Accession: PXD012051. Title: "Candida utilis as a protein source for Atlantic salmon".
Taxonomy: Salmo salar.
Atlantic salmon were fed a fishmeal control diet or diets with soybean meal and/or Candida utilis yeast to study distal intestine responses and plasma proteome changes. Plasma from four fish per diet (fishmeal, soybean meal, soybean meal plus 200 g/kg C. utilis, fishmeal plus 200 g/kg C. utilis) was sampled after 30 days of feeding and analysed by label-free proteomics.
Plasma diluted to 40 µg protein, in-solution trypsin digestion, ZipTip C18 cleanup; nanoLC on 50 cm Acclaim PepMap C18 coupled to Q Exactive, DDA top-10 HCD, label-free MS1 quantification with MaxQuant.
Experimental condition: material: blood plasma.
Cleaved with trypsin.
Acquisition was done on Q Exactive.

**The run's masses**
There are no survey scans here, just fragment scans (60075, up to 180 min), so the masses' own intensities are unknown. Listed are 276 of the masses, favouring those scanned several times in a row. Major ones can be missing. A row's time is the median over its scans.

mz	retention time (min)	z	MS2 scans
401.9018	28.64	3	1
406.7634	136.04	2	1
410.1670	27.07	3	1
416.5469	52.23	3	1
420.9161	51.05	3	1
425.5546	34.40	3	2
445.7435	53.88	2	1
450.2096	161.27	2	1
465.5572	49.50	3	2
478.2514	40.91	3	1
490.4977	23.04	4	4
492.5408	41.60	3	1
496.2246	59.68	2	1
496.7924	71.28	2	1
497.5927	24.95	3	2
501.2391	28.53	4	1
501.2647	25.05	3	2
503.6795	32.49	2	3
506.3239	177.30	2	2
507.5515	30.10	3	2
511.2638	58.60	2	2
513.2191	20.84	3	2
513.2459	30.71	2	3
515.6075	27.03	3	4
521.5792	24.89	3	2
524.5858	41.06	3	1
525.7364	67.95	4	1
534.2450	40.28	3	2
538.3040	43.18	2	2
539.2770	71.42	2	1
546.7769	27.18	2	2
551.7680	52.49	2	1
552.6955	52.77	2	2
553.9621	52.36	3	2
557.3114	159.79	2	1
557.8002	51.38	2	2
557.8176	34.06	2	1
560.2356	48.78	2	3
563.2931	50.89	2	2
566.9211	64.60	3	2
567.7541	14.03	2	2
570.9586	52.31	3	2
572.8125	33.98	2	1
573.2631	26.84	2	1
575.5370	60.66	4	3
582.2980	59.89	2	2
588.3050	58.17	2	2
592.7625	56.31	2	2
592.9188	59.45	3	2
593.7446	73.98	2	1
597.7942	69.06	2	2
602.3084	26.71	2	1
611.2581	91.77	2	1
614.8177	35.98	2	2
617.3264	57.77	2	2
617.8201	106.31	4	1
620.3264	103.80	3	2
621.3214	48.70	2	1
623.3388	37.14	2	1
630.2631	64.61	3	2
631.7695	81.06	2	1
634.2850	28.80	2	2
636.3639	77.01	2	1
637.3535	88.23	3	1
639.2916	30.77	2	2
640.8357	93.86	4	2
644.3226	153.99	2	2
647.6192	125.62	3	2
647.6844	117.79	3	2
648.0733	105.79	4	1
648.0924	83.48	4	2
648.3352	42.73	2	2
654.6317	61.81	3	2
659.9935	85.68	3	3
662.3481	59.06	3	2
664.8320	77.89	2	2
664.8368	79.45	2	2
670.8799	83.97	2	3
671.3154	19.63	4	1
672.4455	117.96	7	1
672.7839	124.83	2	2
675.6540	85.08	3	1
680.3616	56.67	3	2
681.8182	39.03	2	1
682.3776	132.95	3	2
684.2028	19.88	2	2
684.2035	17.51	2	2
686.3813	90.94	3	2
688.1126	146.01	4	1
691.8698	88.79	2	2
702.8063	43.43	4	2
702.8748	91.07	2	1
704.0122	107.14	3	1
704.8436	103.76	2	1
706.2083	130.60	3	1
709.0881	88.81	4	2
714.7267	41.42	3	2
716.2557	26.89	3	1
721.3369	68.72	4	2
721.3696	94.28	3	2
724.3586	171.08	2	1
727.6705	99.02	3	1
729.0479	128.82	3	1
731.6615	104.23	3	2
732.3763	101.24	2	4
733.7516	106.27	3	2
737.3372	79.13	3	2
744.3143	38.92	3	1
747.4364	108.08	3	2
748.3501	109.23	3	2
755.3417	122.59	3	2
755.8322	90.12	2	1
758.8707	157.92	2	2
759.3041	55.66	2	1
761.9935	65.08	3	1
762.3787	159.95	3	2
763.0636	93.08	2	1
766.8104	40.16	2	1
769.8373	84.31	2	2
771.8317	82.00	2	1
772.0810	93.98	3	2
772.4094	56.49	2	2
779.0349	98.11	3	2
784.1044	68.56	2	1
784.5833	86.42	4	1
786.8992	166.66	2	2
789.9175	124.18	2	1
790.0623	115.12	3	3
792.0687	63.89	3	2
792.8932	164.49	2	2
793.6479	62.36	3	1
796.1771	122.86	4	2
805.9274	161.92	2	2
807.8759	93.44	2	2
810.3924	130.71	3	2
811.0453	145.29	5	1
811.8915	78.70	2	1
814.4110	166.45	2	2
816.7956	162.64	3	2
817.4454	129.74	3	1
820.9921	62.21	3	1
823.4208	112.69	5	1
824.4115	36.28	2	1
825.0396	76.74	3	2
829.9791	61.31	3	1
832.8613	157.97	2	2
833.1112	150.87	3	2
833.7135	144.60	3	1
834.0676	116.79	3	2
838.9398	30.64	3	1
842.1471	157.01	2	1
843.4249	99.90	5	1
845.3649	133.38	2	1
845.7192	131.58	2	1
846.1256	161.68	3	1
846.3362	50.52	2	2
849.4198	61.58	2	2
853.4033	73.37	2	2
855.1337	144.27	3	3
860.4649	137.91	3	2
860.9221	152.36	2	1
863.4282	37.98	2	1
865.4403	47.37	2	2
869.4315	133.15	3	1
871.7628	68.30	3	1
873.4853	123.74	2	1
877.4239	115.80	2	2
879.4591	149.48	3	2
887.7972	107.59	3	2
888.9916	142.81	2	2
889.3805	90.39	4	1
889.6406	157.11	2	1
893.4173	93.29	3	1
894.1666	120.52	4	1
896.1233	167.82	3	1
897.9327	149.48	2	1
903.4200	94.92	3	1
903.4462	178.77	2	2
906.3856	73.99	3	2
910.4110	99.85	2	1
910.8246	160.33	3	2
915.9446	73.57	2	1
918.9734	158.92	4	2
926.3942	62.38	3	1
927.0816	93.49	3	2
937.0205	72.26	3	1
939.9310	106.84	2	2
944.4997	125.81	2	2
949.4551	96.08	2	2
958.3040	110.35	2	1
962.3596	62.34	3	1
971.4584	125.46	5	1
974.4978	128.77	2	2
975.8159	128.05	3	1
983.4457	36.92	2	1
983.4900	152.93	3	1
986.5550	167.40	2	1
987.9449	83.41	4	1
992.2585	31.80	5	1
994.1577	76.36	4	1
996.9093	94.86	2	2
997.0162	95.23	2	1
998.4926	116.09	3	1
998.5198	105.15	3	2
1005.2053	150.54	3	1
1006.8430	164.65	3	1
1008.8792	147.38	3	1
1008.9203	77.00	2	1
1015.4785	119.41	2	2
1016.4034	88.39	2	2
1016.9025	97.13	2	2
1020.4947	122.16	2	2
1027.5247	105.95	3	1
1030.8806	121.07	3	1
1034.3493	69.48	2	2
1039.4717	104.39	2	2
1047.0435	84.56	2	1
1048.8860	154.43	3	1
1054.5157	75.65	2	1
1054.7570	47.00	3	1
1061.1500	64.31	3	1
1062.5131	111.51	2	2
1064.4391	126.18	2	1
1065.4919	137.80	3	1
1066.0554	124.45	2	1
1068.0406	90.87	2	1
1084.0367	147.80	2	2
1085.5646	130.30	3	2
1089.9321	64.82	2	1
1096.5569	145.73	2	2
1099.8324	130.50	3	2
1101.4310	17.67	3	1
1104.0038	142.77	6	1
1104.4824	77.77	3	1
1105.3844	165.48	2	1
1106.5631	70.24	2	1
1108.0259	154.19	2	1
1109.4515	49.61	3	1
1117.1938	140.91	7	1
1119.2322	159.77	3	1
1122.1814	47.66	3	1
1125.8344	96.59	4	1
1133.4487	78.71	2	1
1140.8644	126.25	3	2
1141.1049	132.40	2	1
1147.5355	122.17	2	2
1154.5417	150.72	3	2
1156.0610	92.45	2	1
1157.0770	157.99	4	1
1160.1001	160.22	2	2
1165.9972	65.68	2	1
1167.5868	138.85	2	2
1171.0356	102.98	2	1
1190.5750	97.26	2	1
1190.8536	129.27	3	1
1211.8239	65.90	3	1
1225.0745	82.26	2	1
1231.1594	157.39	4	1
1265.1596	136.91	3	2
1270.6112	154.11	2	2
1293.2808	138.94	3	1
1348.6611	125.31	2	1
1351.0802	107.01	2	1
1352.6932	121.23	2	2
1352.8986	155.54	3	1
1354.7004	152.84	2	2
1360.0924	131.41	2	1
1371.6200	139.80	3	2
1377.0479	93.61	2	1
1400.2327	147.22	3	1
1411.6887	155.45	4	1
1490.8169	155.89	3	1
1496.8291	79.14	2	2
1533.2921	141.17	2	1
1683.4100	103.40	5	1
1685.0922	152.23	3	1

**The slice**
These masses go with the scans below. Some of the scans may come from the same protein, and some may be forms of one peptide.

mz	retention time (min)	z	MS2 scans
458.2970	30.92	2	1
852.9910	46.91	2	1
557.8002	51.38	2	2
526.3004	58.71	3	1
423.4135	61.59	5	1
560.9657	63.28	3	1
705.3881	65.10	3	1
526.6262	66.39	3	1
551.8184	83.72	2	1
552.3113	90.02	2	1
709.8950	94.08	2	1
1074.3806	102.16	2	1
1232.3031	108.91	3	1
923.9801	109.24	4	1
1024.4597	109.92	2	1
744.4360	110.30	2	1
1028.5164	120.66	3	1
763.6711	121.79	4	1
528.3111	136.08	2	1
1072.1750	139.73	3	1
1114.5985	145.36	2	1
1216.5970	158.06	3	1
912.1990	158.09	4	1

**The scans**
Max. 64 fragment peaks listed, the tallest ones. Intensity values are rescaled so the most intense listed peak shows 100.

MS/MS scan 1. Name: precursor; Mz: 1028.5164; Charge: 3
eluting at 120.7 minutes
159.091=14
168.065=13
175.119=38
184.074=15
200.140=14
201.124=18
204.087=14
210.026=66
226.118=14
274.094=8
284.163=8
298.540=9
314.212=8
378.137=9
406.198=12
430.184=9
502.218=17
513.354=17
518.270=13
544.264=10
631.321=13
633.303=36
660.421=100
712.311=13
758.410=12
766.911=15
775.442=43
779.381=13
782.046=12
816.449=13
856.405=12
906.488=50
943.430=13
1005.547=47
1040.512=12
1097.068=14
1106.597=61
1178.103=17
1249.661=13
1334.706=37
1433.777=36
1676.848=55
Candidate: VGSEENIYLESSVGGEVDLTVMDFPLKR 90%
Explained peaks: 175.119: y1 +R, 513.354: y4 +PLK, 660.421: y5 +F, 775.442: y6 +D, 906.488: y7 +M, 1005.547: y8 +V, 1106.597: y9 +T, 1334.706: y11 +DL, 1433.777: y12 +V, 1676.848: y15 +GGE, 1178.103: y21++, 502.218: b5, 200.140: y3-NH3++, 758.410: y6-NH3, 226.118: b3-H2O, 712.311: b7-NH3, 201.124: internal-TV, 406.198: internal-YLE

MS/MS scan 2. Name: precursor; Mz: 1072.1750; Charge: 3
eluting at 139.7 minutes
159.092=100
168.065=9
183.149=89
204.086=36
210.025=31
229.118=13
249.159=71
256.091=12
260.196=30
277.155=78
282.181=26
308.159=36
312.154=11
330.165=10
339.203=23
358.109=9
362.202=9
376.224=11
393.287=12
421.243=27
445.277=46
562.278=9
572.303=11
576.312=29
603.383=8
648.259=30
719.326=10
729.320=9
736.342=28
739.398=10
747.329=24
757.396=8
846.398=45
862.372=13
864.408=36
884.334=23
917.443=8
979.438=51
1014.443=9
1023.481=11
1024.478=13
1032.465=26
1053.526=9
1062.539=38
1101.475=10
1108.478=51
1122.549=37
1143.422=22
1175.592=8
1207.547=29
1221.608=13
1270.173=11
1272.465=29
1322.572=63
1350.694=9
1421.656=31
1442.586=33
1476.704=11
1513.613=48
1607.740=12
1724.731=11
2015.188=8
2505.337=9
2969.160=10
Candidate: YIVPSQGYDVVADSLWVDVEDQC[Carbamidomethyl]MGQLK 99%
Explained peaks: 260.196: y2 +LK, 445.277: y4 +GQ, 576.312: y5 +M, 736.342: y6 +C[Carbamidomethyl], 864.408: y7 +Q, 979.438: y8 +D, 1108.478: y9 +E, 1207.547: y10 +V, 1322.572: y11 +D, 1421.656: y12 +V, 1607.740: y13 +W, 277.155: b2 +YI, 376.224: b3 +V, 1023.481: b9, 1122.549: b10 +V, 1221.608: b11 +V, 719.326: y6-NH3, 1476.704: b14-H2O, 249.159: a2, 229.118: internal-VE, 648.259: internal-PSQGYD, 159.092: imm(W), 1024.478: b9 isotope

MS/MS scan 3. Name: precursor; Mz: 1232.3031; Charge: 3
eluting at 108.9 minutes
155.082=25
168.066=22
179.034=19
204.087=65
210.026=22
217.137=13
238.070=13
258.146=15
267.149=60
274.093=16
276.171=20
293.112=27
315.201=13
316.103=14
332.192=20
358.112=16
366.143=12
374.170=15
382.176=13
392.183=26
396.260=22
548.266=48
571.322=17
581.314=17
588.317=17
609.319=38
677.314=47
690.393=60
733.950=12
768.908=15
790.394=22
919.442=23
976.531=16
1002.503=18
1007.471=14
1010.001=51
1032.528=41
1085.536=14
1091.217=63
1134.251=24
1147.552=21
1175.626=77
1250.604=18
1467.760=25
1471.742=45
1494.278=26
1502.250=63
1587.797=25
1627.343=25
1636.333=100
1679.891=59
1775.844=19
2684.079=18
Candidate: FFKPGLPFNLHVYLTDTSGSPVKDIEIESEGQK as its M+2 isotope 85%
Explained peaks: 332.192: y3 +GQK, 548.266: y5 +SE, 677.314: y6 +E, 790.394: y7 +I, 919.442: y8 +E, 1032.528: y9 +I, 1147.552: y10 +D, 1471.742: y13 +PVK, 1502.250: y27++, 690.393: b6, 258.146: y2-NH3, 1627.343: y30-NH3++, 267.149: a2, 396.260: internal-KPGL

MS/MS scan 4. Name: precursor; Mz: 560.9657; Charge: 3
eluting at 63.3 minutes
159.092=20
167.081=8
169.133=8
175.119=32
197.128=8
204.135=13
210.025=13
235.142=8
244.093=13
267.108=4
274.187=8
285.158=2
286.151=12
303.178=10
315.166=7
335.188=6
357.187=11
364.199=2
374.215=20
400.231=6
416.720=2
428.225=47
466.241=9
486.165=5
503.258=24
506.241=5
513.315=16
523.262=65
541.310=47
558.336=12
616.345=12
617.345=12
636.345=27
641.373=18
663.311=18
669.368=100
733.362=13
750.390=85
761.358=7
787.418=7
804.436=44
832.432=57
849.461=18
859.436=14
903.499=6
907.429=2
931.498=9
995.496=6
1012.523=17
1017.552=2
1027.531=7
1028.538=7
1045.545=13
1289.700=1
Candidate: RAEALQYVNLGYQR 99%
Explained peaks: 175.119: y1 +R, 303.178: y2 +Q, 466.241: y3 +Y, 523.262: y4 +G, 636.345: y5 +L, 750.390: y6 +N, 849.461: y7 +V, 1012.523: y8 +Y, 357.187: b3 +RAE, 428.225: b4 +A, 541.310: b5 +L, 669.368: b6 +Q, 335.188: b6++, 832.432: b7 +Y, 416.720: b7++, 931.498: b8 +V, 1045.545: b9 +N, 286.151: y2-NH3, 506.241: y4-NH3, 733.362: y6-NH3, 995.496: y8-NH3, 1027.531: b9-H2O, 400.231: a4, 513.315: a5, 641.373: a6, 804.436: a7, 903.499: a8, 1017.552: a9, 285.158: internal-NLG, 1028.538: b9-H2O isotope

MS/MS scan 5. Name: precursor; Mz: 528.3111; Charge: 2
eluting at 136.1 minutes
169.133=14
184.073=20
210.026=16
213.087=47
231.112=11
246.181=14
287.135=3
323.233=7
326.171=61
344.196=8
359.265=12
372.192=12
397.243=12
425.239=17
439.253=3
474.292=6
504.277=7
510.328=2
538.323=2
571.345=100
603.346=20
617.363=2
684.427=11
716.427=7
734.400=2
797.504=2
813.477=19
Candidate: [Gln->pyro-Glu]-QFLLPDIVK 99%
Explained peaks: 246.181: y2 +VK, 359.265: y3 +I, 474.292: y4 +D, 571.345: y5 +P, 684.427: y6 +L, 797.504: y7 +L, 372.192: b3 +[Gln->pyro-Glu]-QFL, 231.112: a2, 344.196: a3, 213.087: internal-PD, 326.171: internal-LPD, 425.239: internal-PDIV, 439.253: internal-LLPD

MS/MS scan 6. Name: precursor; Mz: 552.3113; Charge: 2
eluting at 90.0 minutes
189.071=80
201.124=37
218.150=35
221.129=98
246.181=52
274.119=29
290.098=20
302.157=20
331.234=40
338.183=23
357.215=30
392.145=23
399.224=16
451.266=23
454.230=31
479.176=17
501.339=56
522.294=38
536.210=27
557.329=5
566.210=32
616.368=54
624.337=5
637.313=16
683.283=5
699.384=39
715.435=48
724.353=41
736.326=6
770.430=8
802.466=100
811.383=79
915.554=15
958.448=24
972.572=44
Candidate: MGLSVN[Deamidated]GLLAK 99%
Explained peaks: 218.150: y2 +AK, 331.234: y3 +L, 501.339: y5 +GL, 616.368: y6 +N[Deamidated], 715.435: y7 +V, 802.466: y8 +S, 915.554: y9 +L, 972.572: y10 +G, 189.071: b2 +MG, 302.157: b3 +L, 201.124: y2-NH3, 357.215: internal-GLSV, 399.224: internal-N[Deamidated]GLL

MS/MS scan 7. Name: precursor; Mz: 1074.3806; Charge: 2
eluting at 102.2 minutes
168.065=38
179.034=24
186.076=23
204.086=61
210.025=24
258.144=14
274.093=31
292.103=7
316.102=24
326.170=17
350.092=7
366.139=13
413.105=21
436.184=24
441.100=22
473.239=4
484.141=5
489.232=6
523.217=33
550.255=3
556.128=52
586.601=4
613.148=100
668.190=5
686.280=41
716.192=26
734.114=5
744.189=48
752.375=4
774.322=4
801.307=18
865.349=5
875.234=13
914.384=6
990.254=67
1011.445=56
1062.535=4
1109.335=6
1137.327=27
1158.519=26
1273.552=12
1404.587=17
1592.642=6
Candidate: C[Pyro-carbamidomethyl]C[Carbamidomethyl]HDGMMDFPLDYSC[Carbamidomethyl]EK 75%
Explained peaks: 436.184: y3 +C[Carbamidomethyl]EK, 523.217: y4 +S, 686.280: y5 +Y, 801.307: y6 +D, 914.384: y7 +L, 1011.445: y8 +P, 1158.519: y9 +F, 1404.587: y11 +MD, 1592.642: y13 +GM, 441.100: b3 +C[Pyro-carbamidomethyl]C[Carbamidomethyl]H, 556.128: b4 +D, 613.148: b5 +G, 744.189: b6 +M, 875.234: b7 +M, 990.254: b8 +D, 1137.327: b9 +F, 258.144: y2-H2O, 413.105: a3, 716.192: a6, 1109.335: a9, 326.170: internal-PLD, 473.239: internal-DFPL, 489.232: internal-PLDY

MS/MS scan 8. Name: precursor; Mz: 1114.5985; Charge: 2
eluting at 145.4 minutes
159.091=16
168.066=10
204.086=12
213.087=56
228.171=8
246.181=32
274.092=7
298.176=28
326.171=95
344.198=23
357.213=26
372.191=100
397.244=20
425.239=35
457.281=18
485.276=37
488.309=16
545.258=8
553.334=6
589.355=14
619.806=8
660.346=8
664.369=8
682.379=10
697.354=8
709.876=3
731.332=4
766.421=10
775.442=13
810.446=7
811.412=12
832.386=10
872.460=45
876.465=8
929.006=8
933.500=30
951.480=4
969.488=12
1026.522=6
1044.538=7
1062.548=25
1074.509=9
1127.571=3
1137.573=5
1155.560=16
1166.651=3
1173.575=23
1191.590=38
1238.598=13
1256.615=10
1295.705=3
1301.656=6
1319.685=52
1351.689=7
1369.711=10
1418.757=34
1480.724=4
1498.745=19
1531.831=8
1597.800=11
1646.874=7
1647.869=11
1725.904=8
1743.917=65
Against scan 5, this peptide measures about 1172.57 Da heavier. Recurring here: that scan's b3 and y2. Moved by the same mass: that scan's y3 to 1531.831 (y13 here), y4 to 1646.874 (y14 here), y5 to 1743.917 (y15 here).
Candidate: [Gln->pyro-Glu]-QFLLPDIVKEEGTWTLEVK 99%
Explained peaks: 246.181: y2 +VK, 488.309: y4 +LE, 589.355: y5 +T, 775.442: y6 +W, 933.500: y8 +GT, 1062.548: y9 +E, 1191.590: y10 +E, 1319.685: y11 +K, 660.346: y11++, 1418.757: y12 +V, 709.876: y12++, 1531.831: y13 +I, 766.421: y13++, 1646.874: y14 +D, 1743.917: y15 +P, 872.460: y15++, 929.006: y16++ +L, 372.191: b3 +[Gln->pyro-Glu]-QFL, 485.276: b4 +L, 697.354: b6 +PD, 810.446: b7 +I, 1166.651: b10 +VKE, 1295.705: b11 +E, 228.171: y2-H2O, 357.213: y3-H2O, 1044.538: y9-H2O, 1173.575: y10-H2O, 1301.656: y11-H2O, 1725.904: y15-H2O, 811.412: b14-H2O++, 344.198: a3, 457.281: a4, 213.087: internal-PD, 326.171: internal-LPD, 425.239: internal-PDIV, 553.334: internal-PDIVK, 682.379: internal-PDIVKE, 159.091: imm(W), 1647.869: y14 isotope

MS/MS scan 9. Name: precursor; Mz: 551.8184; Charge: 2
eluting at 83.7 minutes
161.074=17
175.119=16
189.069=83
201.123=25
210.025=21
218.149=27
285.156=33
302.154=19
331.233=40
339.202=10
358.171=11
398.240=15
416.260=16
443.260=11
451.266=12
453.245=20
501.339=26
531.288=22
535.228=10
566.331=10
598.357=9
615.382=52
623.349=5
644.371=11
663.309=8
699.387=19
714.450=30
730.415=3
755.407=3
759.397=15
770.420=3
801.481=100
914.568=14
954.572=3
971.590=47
Against scan 6, this peptide measures about 0.99 Da lighter. Recurring here: that scan's b2, b3, y2, y3 and y5. Shifted by that mass: scan 6's y6 to 615.382, y7 to 714.450, y8 to 801.481, y9 to 914.568, y10 to 971.590.
Candidate: MGLSVNGLLAK 99%
Explained peaks: 218.149: y2 +AK, 331.233: y3 +L, 501.339: y5 +GL, 615.382: y6 +N, 714.450: y7 +V, 801.481: y8 +S, 914.568: y9 +L, 971.590: y10 +G, 189.069: b2 +MG, 302.154: b3 +L, 201.123: y2-NH3, 598.357: y6-NH3, 161.074: a2, 285.156: internal-NGL, 358.171: internal-SVNG, 398.240: internal-NGLL

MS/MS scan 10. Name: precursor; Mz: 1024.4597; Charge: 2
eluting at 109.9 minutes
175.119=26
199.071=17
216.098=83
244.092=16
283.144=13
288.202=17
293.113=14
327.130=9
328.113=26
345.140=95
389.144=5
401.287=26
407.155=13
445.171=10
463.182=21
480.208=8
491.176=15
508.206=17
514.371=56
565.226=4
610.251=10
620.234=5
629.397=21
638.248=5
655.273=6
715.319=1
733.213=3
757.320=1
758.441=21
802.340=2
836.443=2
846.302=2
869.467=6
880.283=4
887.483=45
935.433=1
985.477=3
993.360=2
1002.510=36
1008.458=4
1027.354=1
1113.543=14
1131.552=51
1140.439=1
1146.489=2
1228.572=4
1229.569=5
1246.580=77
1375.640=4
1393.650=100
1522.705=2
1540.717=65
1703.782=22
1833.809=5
Candidate: TNEYFFDEDEEDIIIR 99%
Explained peaks: 175.119: y1 +R, 288.202: y2 +I, 401.287: y3 +I, 514.371: y4 +I, 629.397: y5 +D, 758.441: y6 +E, 887.483: y7 +E, 1002.510: y8 +D, 1131.552: y9 +E, 1246.580: y10 +D, 1393.650: y11 +F, 1540.717: y12 +F, 1703.782: y13 +Y, 216.098: b2 +TN, 345.140: b3 +E, 508.206: b4 +Y, 655.273: b5 +F, 802.340: b6 +F, 869.467: y7-H2O, 985.477: y8-NH3, 1113.543: y9-H2O, 1228.572: y10-H2O, 1375.640: y11-H2O, 1522.705: y12-H2O, 199.071: b2-NH3, 327.130: b3-H2O, 328.113: b3-NH3, 491.176: b4-NH3, 638.248: b5-NH3, 480.208: a4, 244.092: internal-NE, 293.113: internal-EY, 389.144: internal-NEY-H2O, 407.155: internal-NEY, 1229.569: y10-H2O isotope

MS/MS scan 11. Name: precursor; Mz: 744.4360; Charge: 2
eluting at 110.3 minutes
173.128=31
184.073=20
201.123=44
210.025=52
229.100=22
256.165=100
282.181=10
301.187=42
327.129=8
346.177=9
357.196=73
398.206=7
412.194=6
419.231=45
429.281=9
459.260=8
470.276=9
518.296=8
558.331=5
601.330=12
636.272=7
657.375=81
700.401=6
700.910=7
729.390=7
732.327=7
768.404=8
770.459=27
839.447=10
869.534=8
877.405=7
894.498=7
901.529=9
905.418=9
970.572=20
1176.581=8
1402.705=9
Candidate: [Carbamyl]-VLYVTVIPMKPGK 85%
Explained peaks: 301.187: y3 +PGK, 429.281: y4 +K, 657.375: y6 +PM, 770.459: y7 +I, 869.534: y8 +V, 970.572: y9 +T, 256.165: b2 +[Carbamyl]-VL, 419.231: b3 +Y, 518.296: b4 +V, 601.330: b5-H2O, 700.401: b6-H2O, 173.128: internal-VT-CO, 201.123: internal-VT, 229.100: internal-PM, 357.196: internal-PMK, 470.276: internal-IPMK

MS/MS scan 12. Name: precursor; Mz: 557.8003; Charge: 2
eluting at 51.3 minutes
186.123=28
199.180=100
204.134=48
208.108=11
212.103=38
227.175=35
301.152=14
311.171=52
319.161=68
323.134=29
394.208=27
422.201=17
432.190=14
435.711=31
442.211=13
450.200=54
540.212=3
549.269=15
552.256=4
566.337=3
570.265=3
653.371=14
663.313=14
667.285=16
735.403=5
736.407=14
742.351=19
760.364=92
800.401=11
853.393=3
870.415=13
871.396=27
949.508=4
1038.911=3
Candidate: LLQPNVMN[Deamidated]GK 99%
Explained peaks: 204.134: y2 +GK, 319.161: y3 +N[Deamidated], 450.200: y4 +M, 549.269: y5 +V, 663.313: y6 +N, 760.364: y7 +P, 227.175: b2 +LL, 186.123: y2-H2O, 301.152: y3-H2O, 432.190: y4-H2O, 871.396: y8-NH3, 199.180: a2, 212.103: internal-PN, 311.171: internal-PNV, 442.211: internal-PNVM

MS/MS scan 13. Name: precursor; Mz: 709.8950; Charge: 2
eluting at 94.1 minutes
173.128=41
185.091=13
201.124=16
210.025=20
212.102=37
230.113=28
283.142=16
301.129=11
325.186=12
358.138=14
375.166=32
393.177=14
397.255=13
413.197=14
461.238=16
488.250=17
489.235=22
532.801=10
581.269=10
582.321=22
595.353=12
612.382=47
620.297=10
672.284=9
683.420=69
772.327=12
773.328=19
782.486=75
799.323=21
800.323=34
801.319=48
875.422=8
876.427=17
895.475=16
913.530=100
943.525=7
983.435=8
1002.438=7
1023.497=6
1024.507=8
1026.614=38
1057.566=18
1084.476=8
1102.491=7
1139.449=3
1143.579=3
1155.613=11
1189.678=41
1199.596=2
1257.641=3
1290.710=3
Candidate: QTYIMVAPNILR 99%
Explained peaks: 612.382: y5, 683.420: y6 +A, 782.486: y7 +V, 913.530: y8 +M, 1026.614: y9 +I, 1189.678: y10 +Y, 230.113: b2 +QT, 393.177: b3 +Y, 212.102: b2-H2O, 375.166: b3-H2O, 488.250: b4-H2O, 489.235: b4-NH3, 283.142: internal-APN, 325.186: internal-PNI

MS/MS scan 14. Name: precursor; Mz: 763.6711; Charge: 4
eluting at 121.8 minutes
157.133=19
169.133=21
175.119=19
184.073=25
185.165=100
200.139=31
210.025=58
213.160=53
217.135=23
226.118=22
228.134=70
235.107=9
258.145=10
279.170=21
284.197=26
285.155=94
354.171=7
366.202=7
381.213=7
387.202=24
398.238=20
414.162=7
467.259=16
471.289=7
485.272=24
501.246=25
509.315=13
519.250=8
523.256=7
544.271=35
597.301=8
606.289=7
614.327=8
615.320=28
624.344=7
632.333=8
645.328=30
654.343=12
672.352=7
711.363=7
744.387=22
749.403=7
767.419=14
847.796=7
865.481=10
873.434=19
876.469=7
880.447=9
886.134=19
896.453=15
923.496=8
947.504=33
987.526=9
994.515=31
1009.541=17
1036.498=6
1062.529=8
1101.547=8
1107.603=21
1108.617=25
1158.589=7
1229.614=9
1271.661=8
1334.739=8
Candidate: VLYVTVIPMKPGKHQITVTARSEYYR as its M+2 isotope 55%
Explained peaks: 175.119: y1 +R, 501.246: y3 +YY, 523.256: y8++, 876.469: y14++, 213.160: b2 +VL, 896.453: y15-NH3++, 185.165: a2

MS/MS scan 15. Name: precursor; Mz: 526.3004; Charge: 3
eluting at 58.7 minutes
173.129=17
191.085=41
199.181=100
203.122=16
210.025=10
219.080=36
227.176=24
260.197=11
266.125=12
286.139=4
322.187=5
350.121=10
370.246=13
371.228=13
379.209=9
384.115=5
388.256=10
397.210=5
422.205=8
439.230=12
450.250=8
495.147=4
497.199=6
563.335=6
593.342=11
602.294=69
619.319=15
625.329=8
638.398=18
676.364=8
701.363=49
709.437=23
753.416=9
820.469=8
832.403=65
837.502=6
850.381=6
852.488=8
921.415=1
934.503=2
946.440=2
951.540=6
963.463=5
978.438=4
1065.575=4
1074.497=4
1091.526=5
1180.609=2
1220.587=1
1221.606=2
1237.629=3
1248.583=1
Candidate: LILGDNNQALHQLK 99%
Explained peaks: 260.197: y2 +LK, 388.256: y3 +Q, 638.398: y5 +LH, 709.437: y6 +A, 837.502: y7 +Q, 951.540: y8 +N, 1065.575: y9 +N, 1180.609: y10 +D, 1237.629: y11 +G, 619.319: y11++, 227.176: b2 +LI, 370.246: y3-H2O, 371.228: y3-NH3, 820.469: y7-NH3, 934.503: y8-NH3, 199.181: a2, 286.139: internal-LGD, 322.187: internal-ALH, 379.209: internal-LHQ, 450.250: internal-QALH

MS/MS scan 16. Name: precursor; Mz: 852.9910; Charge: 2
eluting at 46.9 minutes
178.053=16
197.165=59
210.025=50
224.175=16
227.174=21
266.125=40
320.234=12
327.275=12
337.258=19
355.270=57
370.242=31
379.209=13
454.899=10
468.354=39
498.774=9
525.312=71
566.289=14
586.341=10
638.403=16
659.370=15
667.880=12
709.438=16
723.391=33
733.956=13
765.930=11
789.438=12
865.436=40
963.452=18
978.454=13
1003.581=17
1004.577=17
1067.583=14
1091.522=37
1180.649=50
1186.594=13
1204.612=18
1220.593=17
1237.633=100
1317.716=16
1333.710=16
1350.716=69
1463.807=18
Against scan 15, the neutral mass is about 128.09 Da heavier. Recurring here: scan 15's y5, y6 and y11. Moved by the same mass: that scan's b2 to 355.270 (b3 here).
Candidate: KLILGDNNQALHQLK 99%
Explained peaks: 525.312: y4, 638.403: y5 +L, 709.438: y6 +A, 1237.633: y11, 1350.716: y12 +L, 1463.807: y13 +I, 355.270: b3 +KLI, 468.354: b4 +L, 498.774: b9++, 1067.583: b10 +A, 1180.649: b11 +L, 1317.716: b12 +H, 659.370: b12++, 723.391: b13++ +Q, 370.242: y3-H2O, 1220.593: y11-NH3, 1333.710: y12-NH3, 224.175: b2-H2O, 337.258: b3-H2O, 327.275: a3, 227.174: internal-LI, 266.125: internal-HQ, 379.209: internal-LHQ

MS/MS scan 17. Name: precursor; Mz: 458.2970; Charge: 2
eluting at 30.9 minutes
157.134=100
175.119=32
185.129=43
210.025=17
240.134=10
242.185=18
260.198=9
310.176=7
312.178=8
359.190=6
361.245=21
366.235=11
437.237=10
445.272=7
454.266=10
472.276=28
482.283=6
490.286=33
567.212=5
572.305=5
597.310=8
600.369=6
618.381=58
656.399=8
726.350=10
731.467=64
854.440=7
Candidate: ALLKETLK 99%
Explained peaks: 260.198: y2 +LK, 361.245: y3 +T, 490.286: y4 +E, 618.381: y5 +K, 731.467: y6 +L, 366.235: y6++, 185.129: b2 +AL, 656.399: b6, 242.185: y2-H2O, 472.276: y4-H2O, 600.369: y5-H2O, 157.134: a2, 359.190: internal-KET

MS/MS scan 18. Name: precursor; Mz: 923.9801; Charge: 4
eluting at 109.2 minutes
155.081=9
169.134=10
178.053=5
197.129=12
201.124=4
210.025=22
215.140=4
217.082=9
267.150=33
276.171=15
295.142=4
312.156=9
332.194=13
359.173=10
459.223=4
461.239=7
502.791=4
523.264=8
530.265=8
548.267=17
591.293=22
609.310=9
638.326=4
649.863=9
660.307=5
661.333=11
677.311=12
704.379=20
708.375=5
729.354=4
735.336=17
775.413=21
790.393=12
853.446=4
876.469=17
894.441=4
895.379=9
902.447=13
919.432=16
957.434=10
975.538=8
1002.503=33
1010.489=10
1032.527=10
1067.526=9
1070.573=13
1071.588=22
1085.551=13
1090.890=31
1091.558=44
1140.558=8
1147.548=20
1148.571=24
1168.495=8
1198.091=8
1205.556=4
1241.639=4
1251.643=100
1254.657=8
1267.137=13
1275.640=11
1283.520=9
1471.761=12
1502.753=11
Candidate: FFKPGLPFNLHVYLTDTSGSPVKDIEIESEGQK 99%
Explained peaks: 332.194: y3 +GQK, 461.239: y4 +E, 548.267: y5 +S, 677.311: y6 +E, 790.393: y7 +I, 919.432: y8 +E, 1032.527: y9 +I, 1147.548: y10 +D, 1275.640: y11 +K, 638.326: y11++, 1471.761: y13 +PV, 902.447: y17++, 1010.489: y19++ +TD, 1148.571: y21++ +YL, 1198.091: y22++ +V, 1090.890: y30+++, 295.142: b2 +FF, 649.863: b11++, 530.265: y5-H2O, 267.150: a2, 359.173: internal-PFN, 609.310: internal-PFNLH

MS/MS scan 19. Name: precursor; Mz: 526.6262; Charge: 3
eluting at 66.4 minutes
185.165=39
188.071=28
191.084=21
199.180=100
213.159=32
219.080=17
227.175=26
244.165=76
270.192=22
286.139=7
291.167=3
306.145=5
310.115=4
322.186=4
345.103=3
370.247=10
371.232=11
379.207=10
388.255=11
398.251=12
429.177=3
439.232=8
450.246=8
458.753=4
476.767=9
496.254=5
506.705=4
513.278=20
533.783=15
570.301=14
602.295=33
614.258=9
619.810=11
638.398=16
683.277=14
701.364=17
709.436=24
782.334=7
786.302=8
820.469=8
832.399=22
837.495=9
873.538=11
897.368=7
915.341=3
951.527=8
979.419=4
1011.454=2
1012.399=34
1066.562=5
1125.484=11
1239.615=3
Against scan 15, this peptide measures about 0.98 Da heavier. The peaks in common include that scan's b2, y3, y5, y6 and y7. Moved by the same mass, divided by the ion's charge: that scan's y9 to 1066.562, y11++ to 619.810.
Candidate: LILGDNN[Deamidated]QALHQLK 55%; or LILGDN[Deamidated]NQALHQLK 40%
Explained peaks (first sequence): 388.255: y3 +QLK, 638.398: y5 +LH, 709.436: y6 +A, 837.495: y7 +Q, 476.767: y8++ +N[Deamidated], 1066.562: y9 +N, 533.783: y9++, 619.810: y11++ +GD, 227.175: b2 +LI, 370.247: y3-H2O, 371.232: y3-NH3, 820.469: y7-NH3, 199.180: a2, 286.139: internal-LGD, 322.186: internal-ALH, 345.103: internal-DNN[Deamidated], 379.207: internal-LHQ, 450.246: internal-QALH

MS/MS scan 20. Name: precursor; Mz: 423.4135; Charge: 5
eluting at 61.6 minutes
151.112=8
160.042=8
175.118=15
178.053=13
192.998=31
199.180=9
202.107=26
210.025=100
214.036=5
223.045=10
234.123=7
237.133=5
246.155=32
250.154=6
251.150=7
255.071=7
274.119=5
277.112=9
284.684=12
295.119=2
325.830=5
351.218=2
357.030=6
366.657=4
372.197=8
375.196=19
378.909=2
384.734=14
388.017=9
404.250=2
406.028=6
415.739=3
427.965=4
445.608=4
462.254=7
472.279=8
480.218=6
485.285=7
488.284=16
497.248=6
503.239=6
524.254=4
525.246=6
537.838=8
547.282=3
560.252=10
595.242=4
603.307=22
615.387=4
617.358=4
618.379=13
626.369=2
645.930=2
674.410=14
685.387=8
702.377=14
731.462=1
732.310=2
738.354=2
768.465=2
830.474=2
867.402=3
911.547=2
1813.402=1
Candidate: QYLHVQDHDFKVDLEAR 90%
Explained peaks: 175.118: y1 +R, 246.155: y2 +A, 375.196: y3 +E, 488.284: y4 +L, 603.307: y5 +D, 702.377: y6 +V, 830.474: y7 +K, 415.739: y7++, 274.119: b2-H2O, 524.254: b4-H2O, 525.246: b4-NH3, 867.402: b7-NH3, 560.252: b9-NH3++, 480.218: internal-HVQD

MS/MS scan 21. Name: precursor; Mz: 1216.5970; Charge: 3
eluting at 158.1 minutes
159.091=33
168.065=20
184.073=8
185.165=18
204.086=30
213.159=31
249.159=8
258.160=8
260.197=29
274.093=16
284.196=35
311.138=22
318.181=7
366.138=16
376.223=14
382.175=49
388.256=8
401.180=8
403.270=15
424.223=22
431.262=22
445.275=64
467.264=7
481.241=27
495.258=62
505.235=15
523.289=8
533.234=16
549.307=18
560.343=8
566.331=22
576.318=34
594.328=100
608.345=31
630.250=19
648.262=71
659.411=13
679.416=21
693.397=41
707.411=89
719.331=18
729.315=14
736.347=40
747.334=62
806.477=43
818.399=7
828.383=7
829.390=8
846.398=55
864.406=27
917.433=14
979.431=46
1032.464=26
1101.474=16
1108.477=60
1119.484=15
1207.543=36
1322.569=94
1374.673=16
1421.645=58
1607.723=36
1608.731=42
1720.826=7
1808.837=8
Candidate: LVAFYIVPSQGYDVVADSLWVDVEDQC[Carbamidomethyl]MGQLK as its M+3 isotope 98%
Explained peaks: 260.197: y2 +LK, 388.256: y3 +Q, 445.275: y4 +G, 576.318: y5 +M, 736.347: y6 +C[Carbamidomethyl], 864.406: y7 +Q, 979.431: y8 +D, 1108.477: y9 +E, 1207.543: y10 +V, 1322.569: y11 +D, 1421.645: y12 +V, 1607.723: y13 +W, 213.159: b2 +LV, 284.196: b3 +A, 431.262: b4 +F, 594.328: b5 +Y, 707.411: b6 +I, 806.477: b7 +V, 185.165: a2, 403.270: a4, 566.331: a5, 679.416: a6, 311.138: internal-FY, 318.181: internal-VAF, 376.223: internal-YIV, 382.175: internal-AFY, 401.180: internal-WVD, 424.223: internal-FYI, 481.241: internal-VAFY, 495.258: internal-AFYI, 523.289: internal-FYIV, 533.234: internal-PSQGY, 648.262: internal-PSQGYD, 159.091: imm(W), 1608.731: y13 isotope

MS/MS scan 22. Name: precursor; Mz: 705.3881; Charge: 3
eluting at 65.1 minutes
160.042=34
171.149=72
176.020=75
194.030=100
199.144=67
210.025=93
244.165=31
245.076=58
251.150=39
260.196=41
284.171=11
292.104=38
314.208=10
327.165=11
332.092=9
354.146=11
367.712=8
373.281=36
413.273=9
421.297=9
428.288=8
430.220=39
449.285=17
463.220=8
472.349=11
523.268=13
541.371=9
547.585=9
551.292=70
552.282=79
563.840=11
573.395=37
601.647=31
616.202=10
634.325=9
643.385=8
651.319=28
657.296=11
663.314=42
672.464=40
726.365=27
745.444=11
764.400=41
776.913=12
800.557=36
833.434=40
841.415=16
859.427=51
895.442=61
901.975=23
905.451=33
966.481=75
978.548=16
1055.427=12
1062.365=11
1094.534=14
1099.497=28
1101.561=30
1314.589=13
Candidate: VVIHNYDEESQKVTVLLK 99%
Explained peaks: 260.196: y2 +LK, 373.281: y3 +L, 472.349: y4 +V, 573.395: y5 +T, 672.464: y6 +V, 800.557: y7 +K, 833.434: y14++, 901.975: y15++ +H, 601.647: y15+++, 199.144: b2 +VV, 449.285: b4 +IH, 841.415: b7 +NYD, 1099.497: b9 +EE, 1314.589: b11 +SQ, 563.840: y10-H2O++, 171.149: a2, 314.208: internal-TVL, 413.273: internal-VTVL, 428.288: internal-KVTV

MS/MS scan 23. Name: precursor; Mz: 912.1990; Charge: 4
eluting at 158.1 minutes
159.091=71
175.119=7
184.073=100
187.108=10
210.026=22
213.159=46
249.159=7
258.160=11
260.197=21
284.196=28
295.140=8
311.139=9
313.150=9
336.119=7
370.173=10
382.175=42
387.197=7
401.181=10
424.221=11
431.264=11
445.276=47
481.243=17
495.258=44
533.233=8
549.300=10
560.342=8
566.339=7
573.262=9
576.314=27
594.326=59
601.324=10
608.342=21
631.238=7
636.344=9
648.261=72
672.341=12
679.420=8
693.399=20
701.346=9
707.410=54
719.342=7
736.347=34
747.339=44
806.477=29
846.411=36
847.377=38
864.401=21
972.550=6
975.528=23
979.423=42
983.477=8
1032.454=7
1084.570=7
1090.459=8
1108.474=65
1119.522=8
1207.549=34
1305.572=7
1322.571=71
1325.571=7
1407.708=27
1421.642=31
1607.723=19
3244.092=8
Candidate: LVAFYIVPSQGYDVVADSLWVDVEDQC[Carbamidomethyl]MGQLK as its M+1 isotope 98%
Explained peaks: 260.197: y2 +LK, 445.276: y4 +GQ, 576.314: y5 +M, 736.347: y6 +C[Carbamidomethyl], 864.401: y7 +Q, 979.423: y8 +D, 1108.474: y9 +E, 1207.549: y10 +V, 1322.571: y11 +D, 1421.642: y12 +V, 1607.723: y13 +W, 213.159: b2 +LV, 284.196: b3 +A, 431.264: b4 +F, 594.326: b5 +Y, 707.410: b6 +I, 806.477: b7 +V, 847.377: y7-NH3, 1090.459: y9-H2O, 972.550: b9-H2O, 679.420: a6, 295.140: internal-PSQ-H2O, 311.139: internal-FY, 313.150: internal-PSQ, 336.119: internal-GYD, 370.173: internal-PSQG, 382.175: internal-AFY, 401.181: internal-WVD, 424.221: internal-FYI, 481.243: internal-VAFY, 495.258: internal-AFYI, 533.233: internal-PSQGY, 648.261: internal-PSQGYD, 159.091: imm(W)

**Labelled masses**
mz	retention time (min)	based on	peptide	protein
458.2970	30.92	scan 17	ALLKETLK	Complement C3 (A0A1S3LZ12)
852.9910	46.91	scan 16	KLILGDNNQALHQLK	Complement C3 (A0A1S3LZ12)
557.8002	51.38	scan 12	LLQPNVMN[Deamidated]GK	Complement C3 (A0A1S3LZ12)
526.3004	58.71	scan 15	LILGDNNQALHQLK	Complement C3 (A0A1S3LZ12)
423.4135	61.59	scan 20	QYLHVQDHDFKVDLEAR	Complement C3 (A0A1S3LZ12)
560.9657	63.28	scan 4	RAEALQYVNLGYQR	Complement C3 (A0A1S3LZ12)
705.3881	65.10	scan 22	VVIHNYDEESQKVTVLLK	Complement C3 (A0A1S3LZ12)
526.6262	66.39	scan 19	LILGDNN[Deamidated]QALHQLK (site uncertain)	Complement C3 (A0A1S3LZ12)
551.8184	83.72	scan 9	MGLSVNGLLAK	Complement C3 (A0A1S3LZ12)
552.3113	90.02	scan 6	MGLSVN[Deamidated]GLLAK	Complement C3 (A0A1S3LZ12)
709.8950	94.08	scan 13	QTYIMVAPNILR	Complement C3 (A0A1S3LZ12)
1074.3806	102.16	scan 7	C[Pyro-carbamidomethyl]C[Carbamidomethyl]HDGMMDFPLDYSC[Carbamidomethyl]EK (uncertain)	Complement C3 (A0A1S3LZ12), if the peptide is right
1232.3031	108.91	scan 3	FFKPGLPFNLHVYLTDTSGSPVKDIEIESEGQK as its M+2 isotope	Complement C3 (A0A1S3LZ12)
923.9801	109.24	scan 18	FFKPGLPFNLHVYLTDTSGSPVKDIEIESEGQK	Complement C3 (A0A1S3LZ12)
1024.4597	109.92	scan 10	TNEYFFDEDEEDIIIR	Complement C3 (A0A1S3LZ12)
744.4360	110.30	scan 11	[Carbamyl]-VLYVTVIPMKPGK	Complement C3 (A0A1S3LZ12)
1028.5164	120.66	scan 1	VGSEENIYLESSVGGEVDLTVMDFPLKR	Complement C3 (A0A1S3LZ12)
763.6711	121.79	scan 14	VLYVTVIPMKPGKHQITVTARSEYYR as its M+2 isotope (uncertain)	Complement C3 (A0A1S3LZ12), if the peptide is right
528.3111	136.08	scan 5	[Gln->pyro-Glu]-QFLLPDIVK	Complement C3 (A0A1S3LZ12)
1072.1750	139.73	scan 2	YIVPSQGYDVVADSLWVDVEDQC[Carbamidomethyl]MGQLK	Complement C3 (A0A1S3LZ12)
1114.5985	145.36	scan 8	[Gln->pyro-Glu]-QFLLPDIVKEEGTWTLEVK	Complement C3 (A0A1S3LZ12)
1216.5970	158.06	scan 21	LVAFYIVPSQGYDVVADSLWVDVEDQC[Carbamidomethyl]MGQLK as its M+3 isotope	Complement C3 (A0A1S3LZ12)
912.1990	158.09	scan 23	LVAFYIVPSQGYDVVADSLWVDVEDQC[Carbamidomethyl]MGQLK as its M+1 isotope	Complement C3 (A0A1S3LZ12)

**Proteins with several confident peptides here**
- Scans 1, 2, 3, 4, 5, 6, 8, 9, 10, 11, 12, 13, 15, 16, 17, 18, 19, 20, 21, 22 and 23: 17 peptides of Complement C3 (LOC106569365, A0A1S3LZ12). These scans cover residues 23-62, 69-83, 173-202, 234-250, 357-389, 504-511, 522-553, 738-753, 840-857, 885-897, 933-942 and 1026-1039 of its 1642 residues. Scans 7 and 14 may belong here too.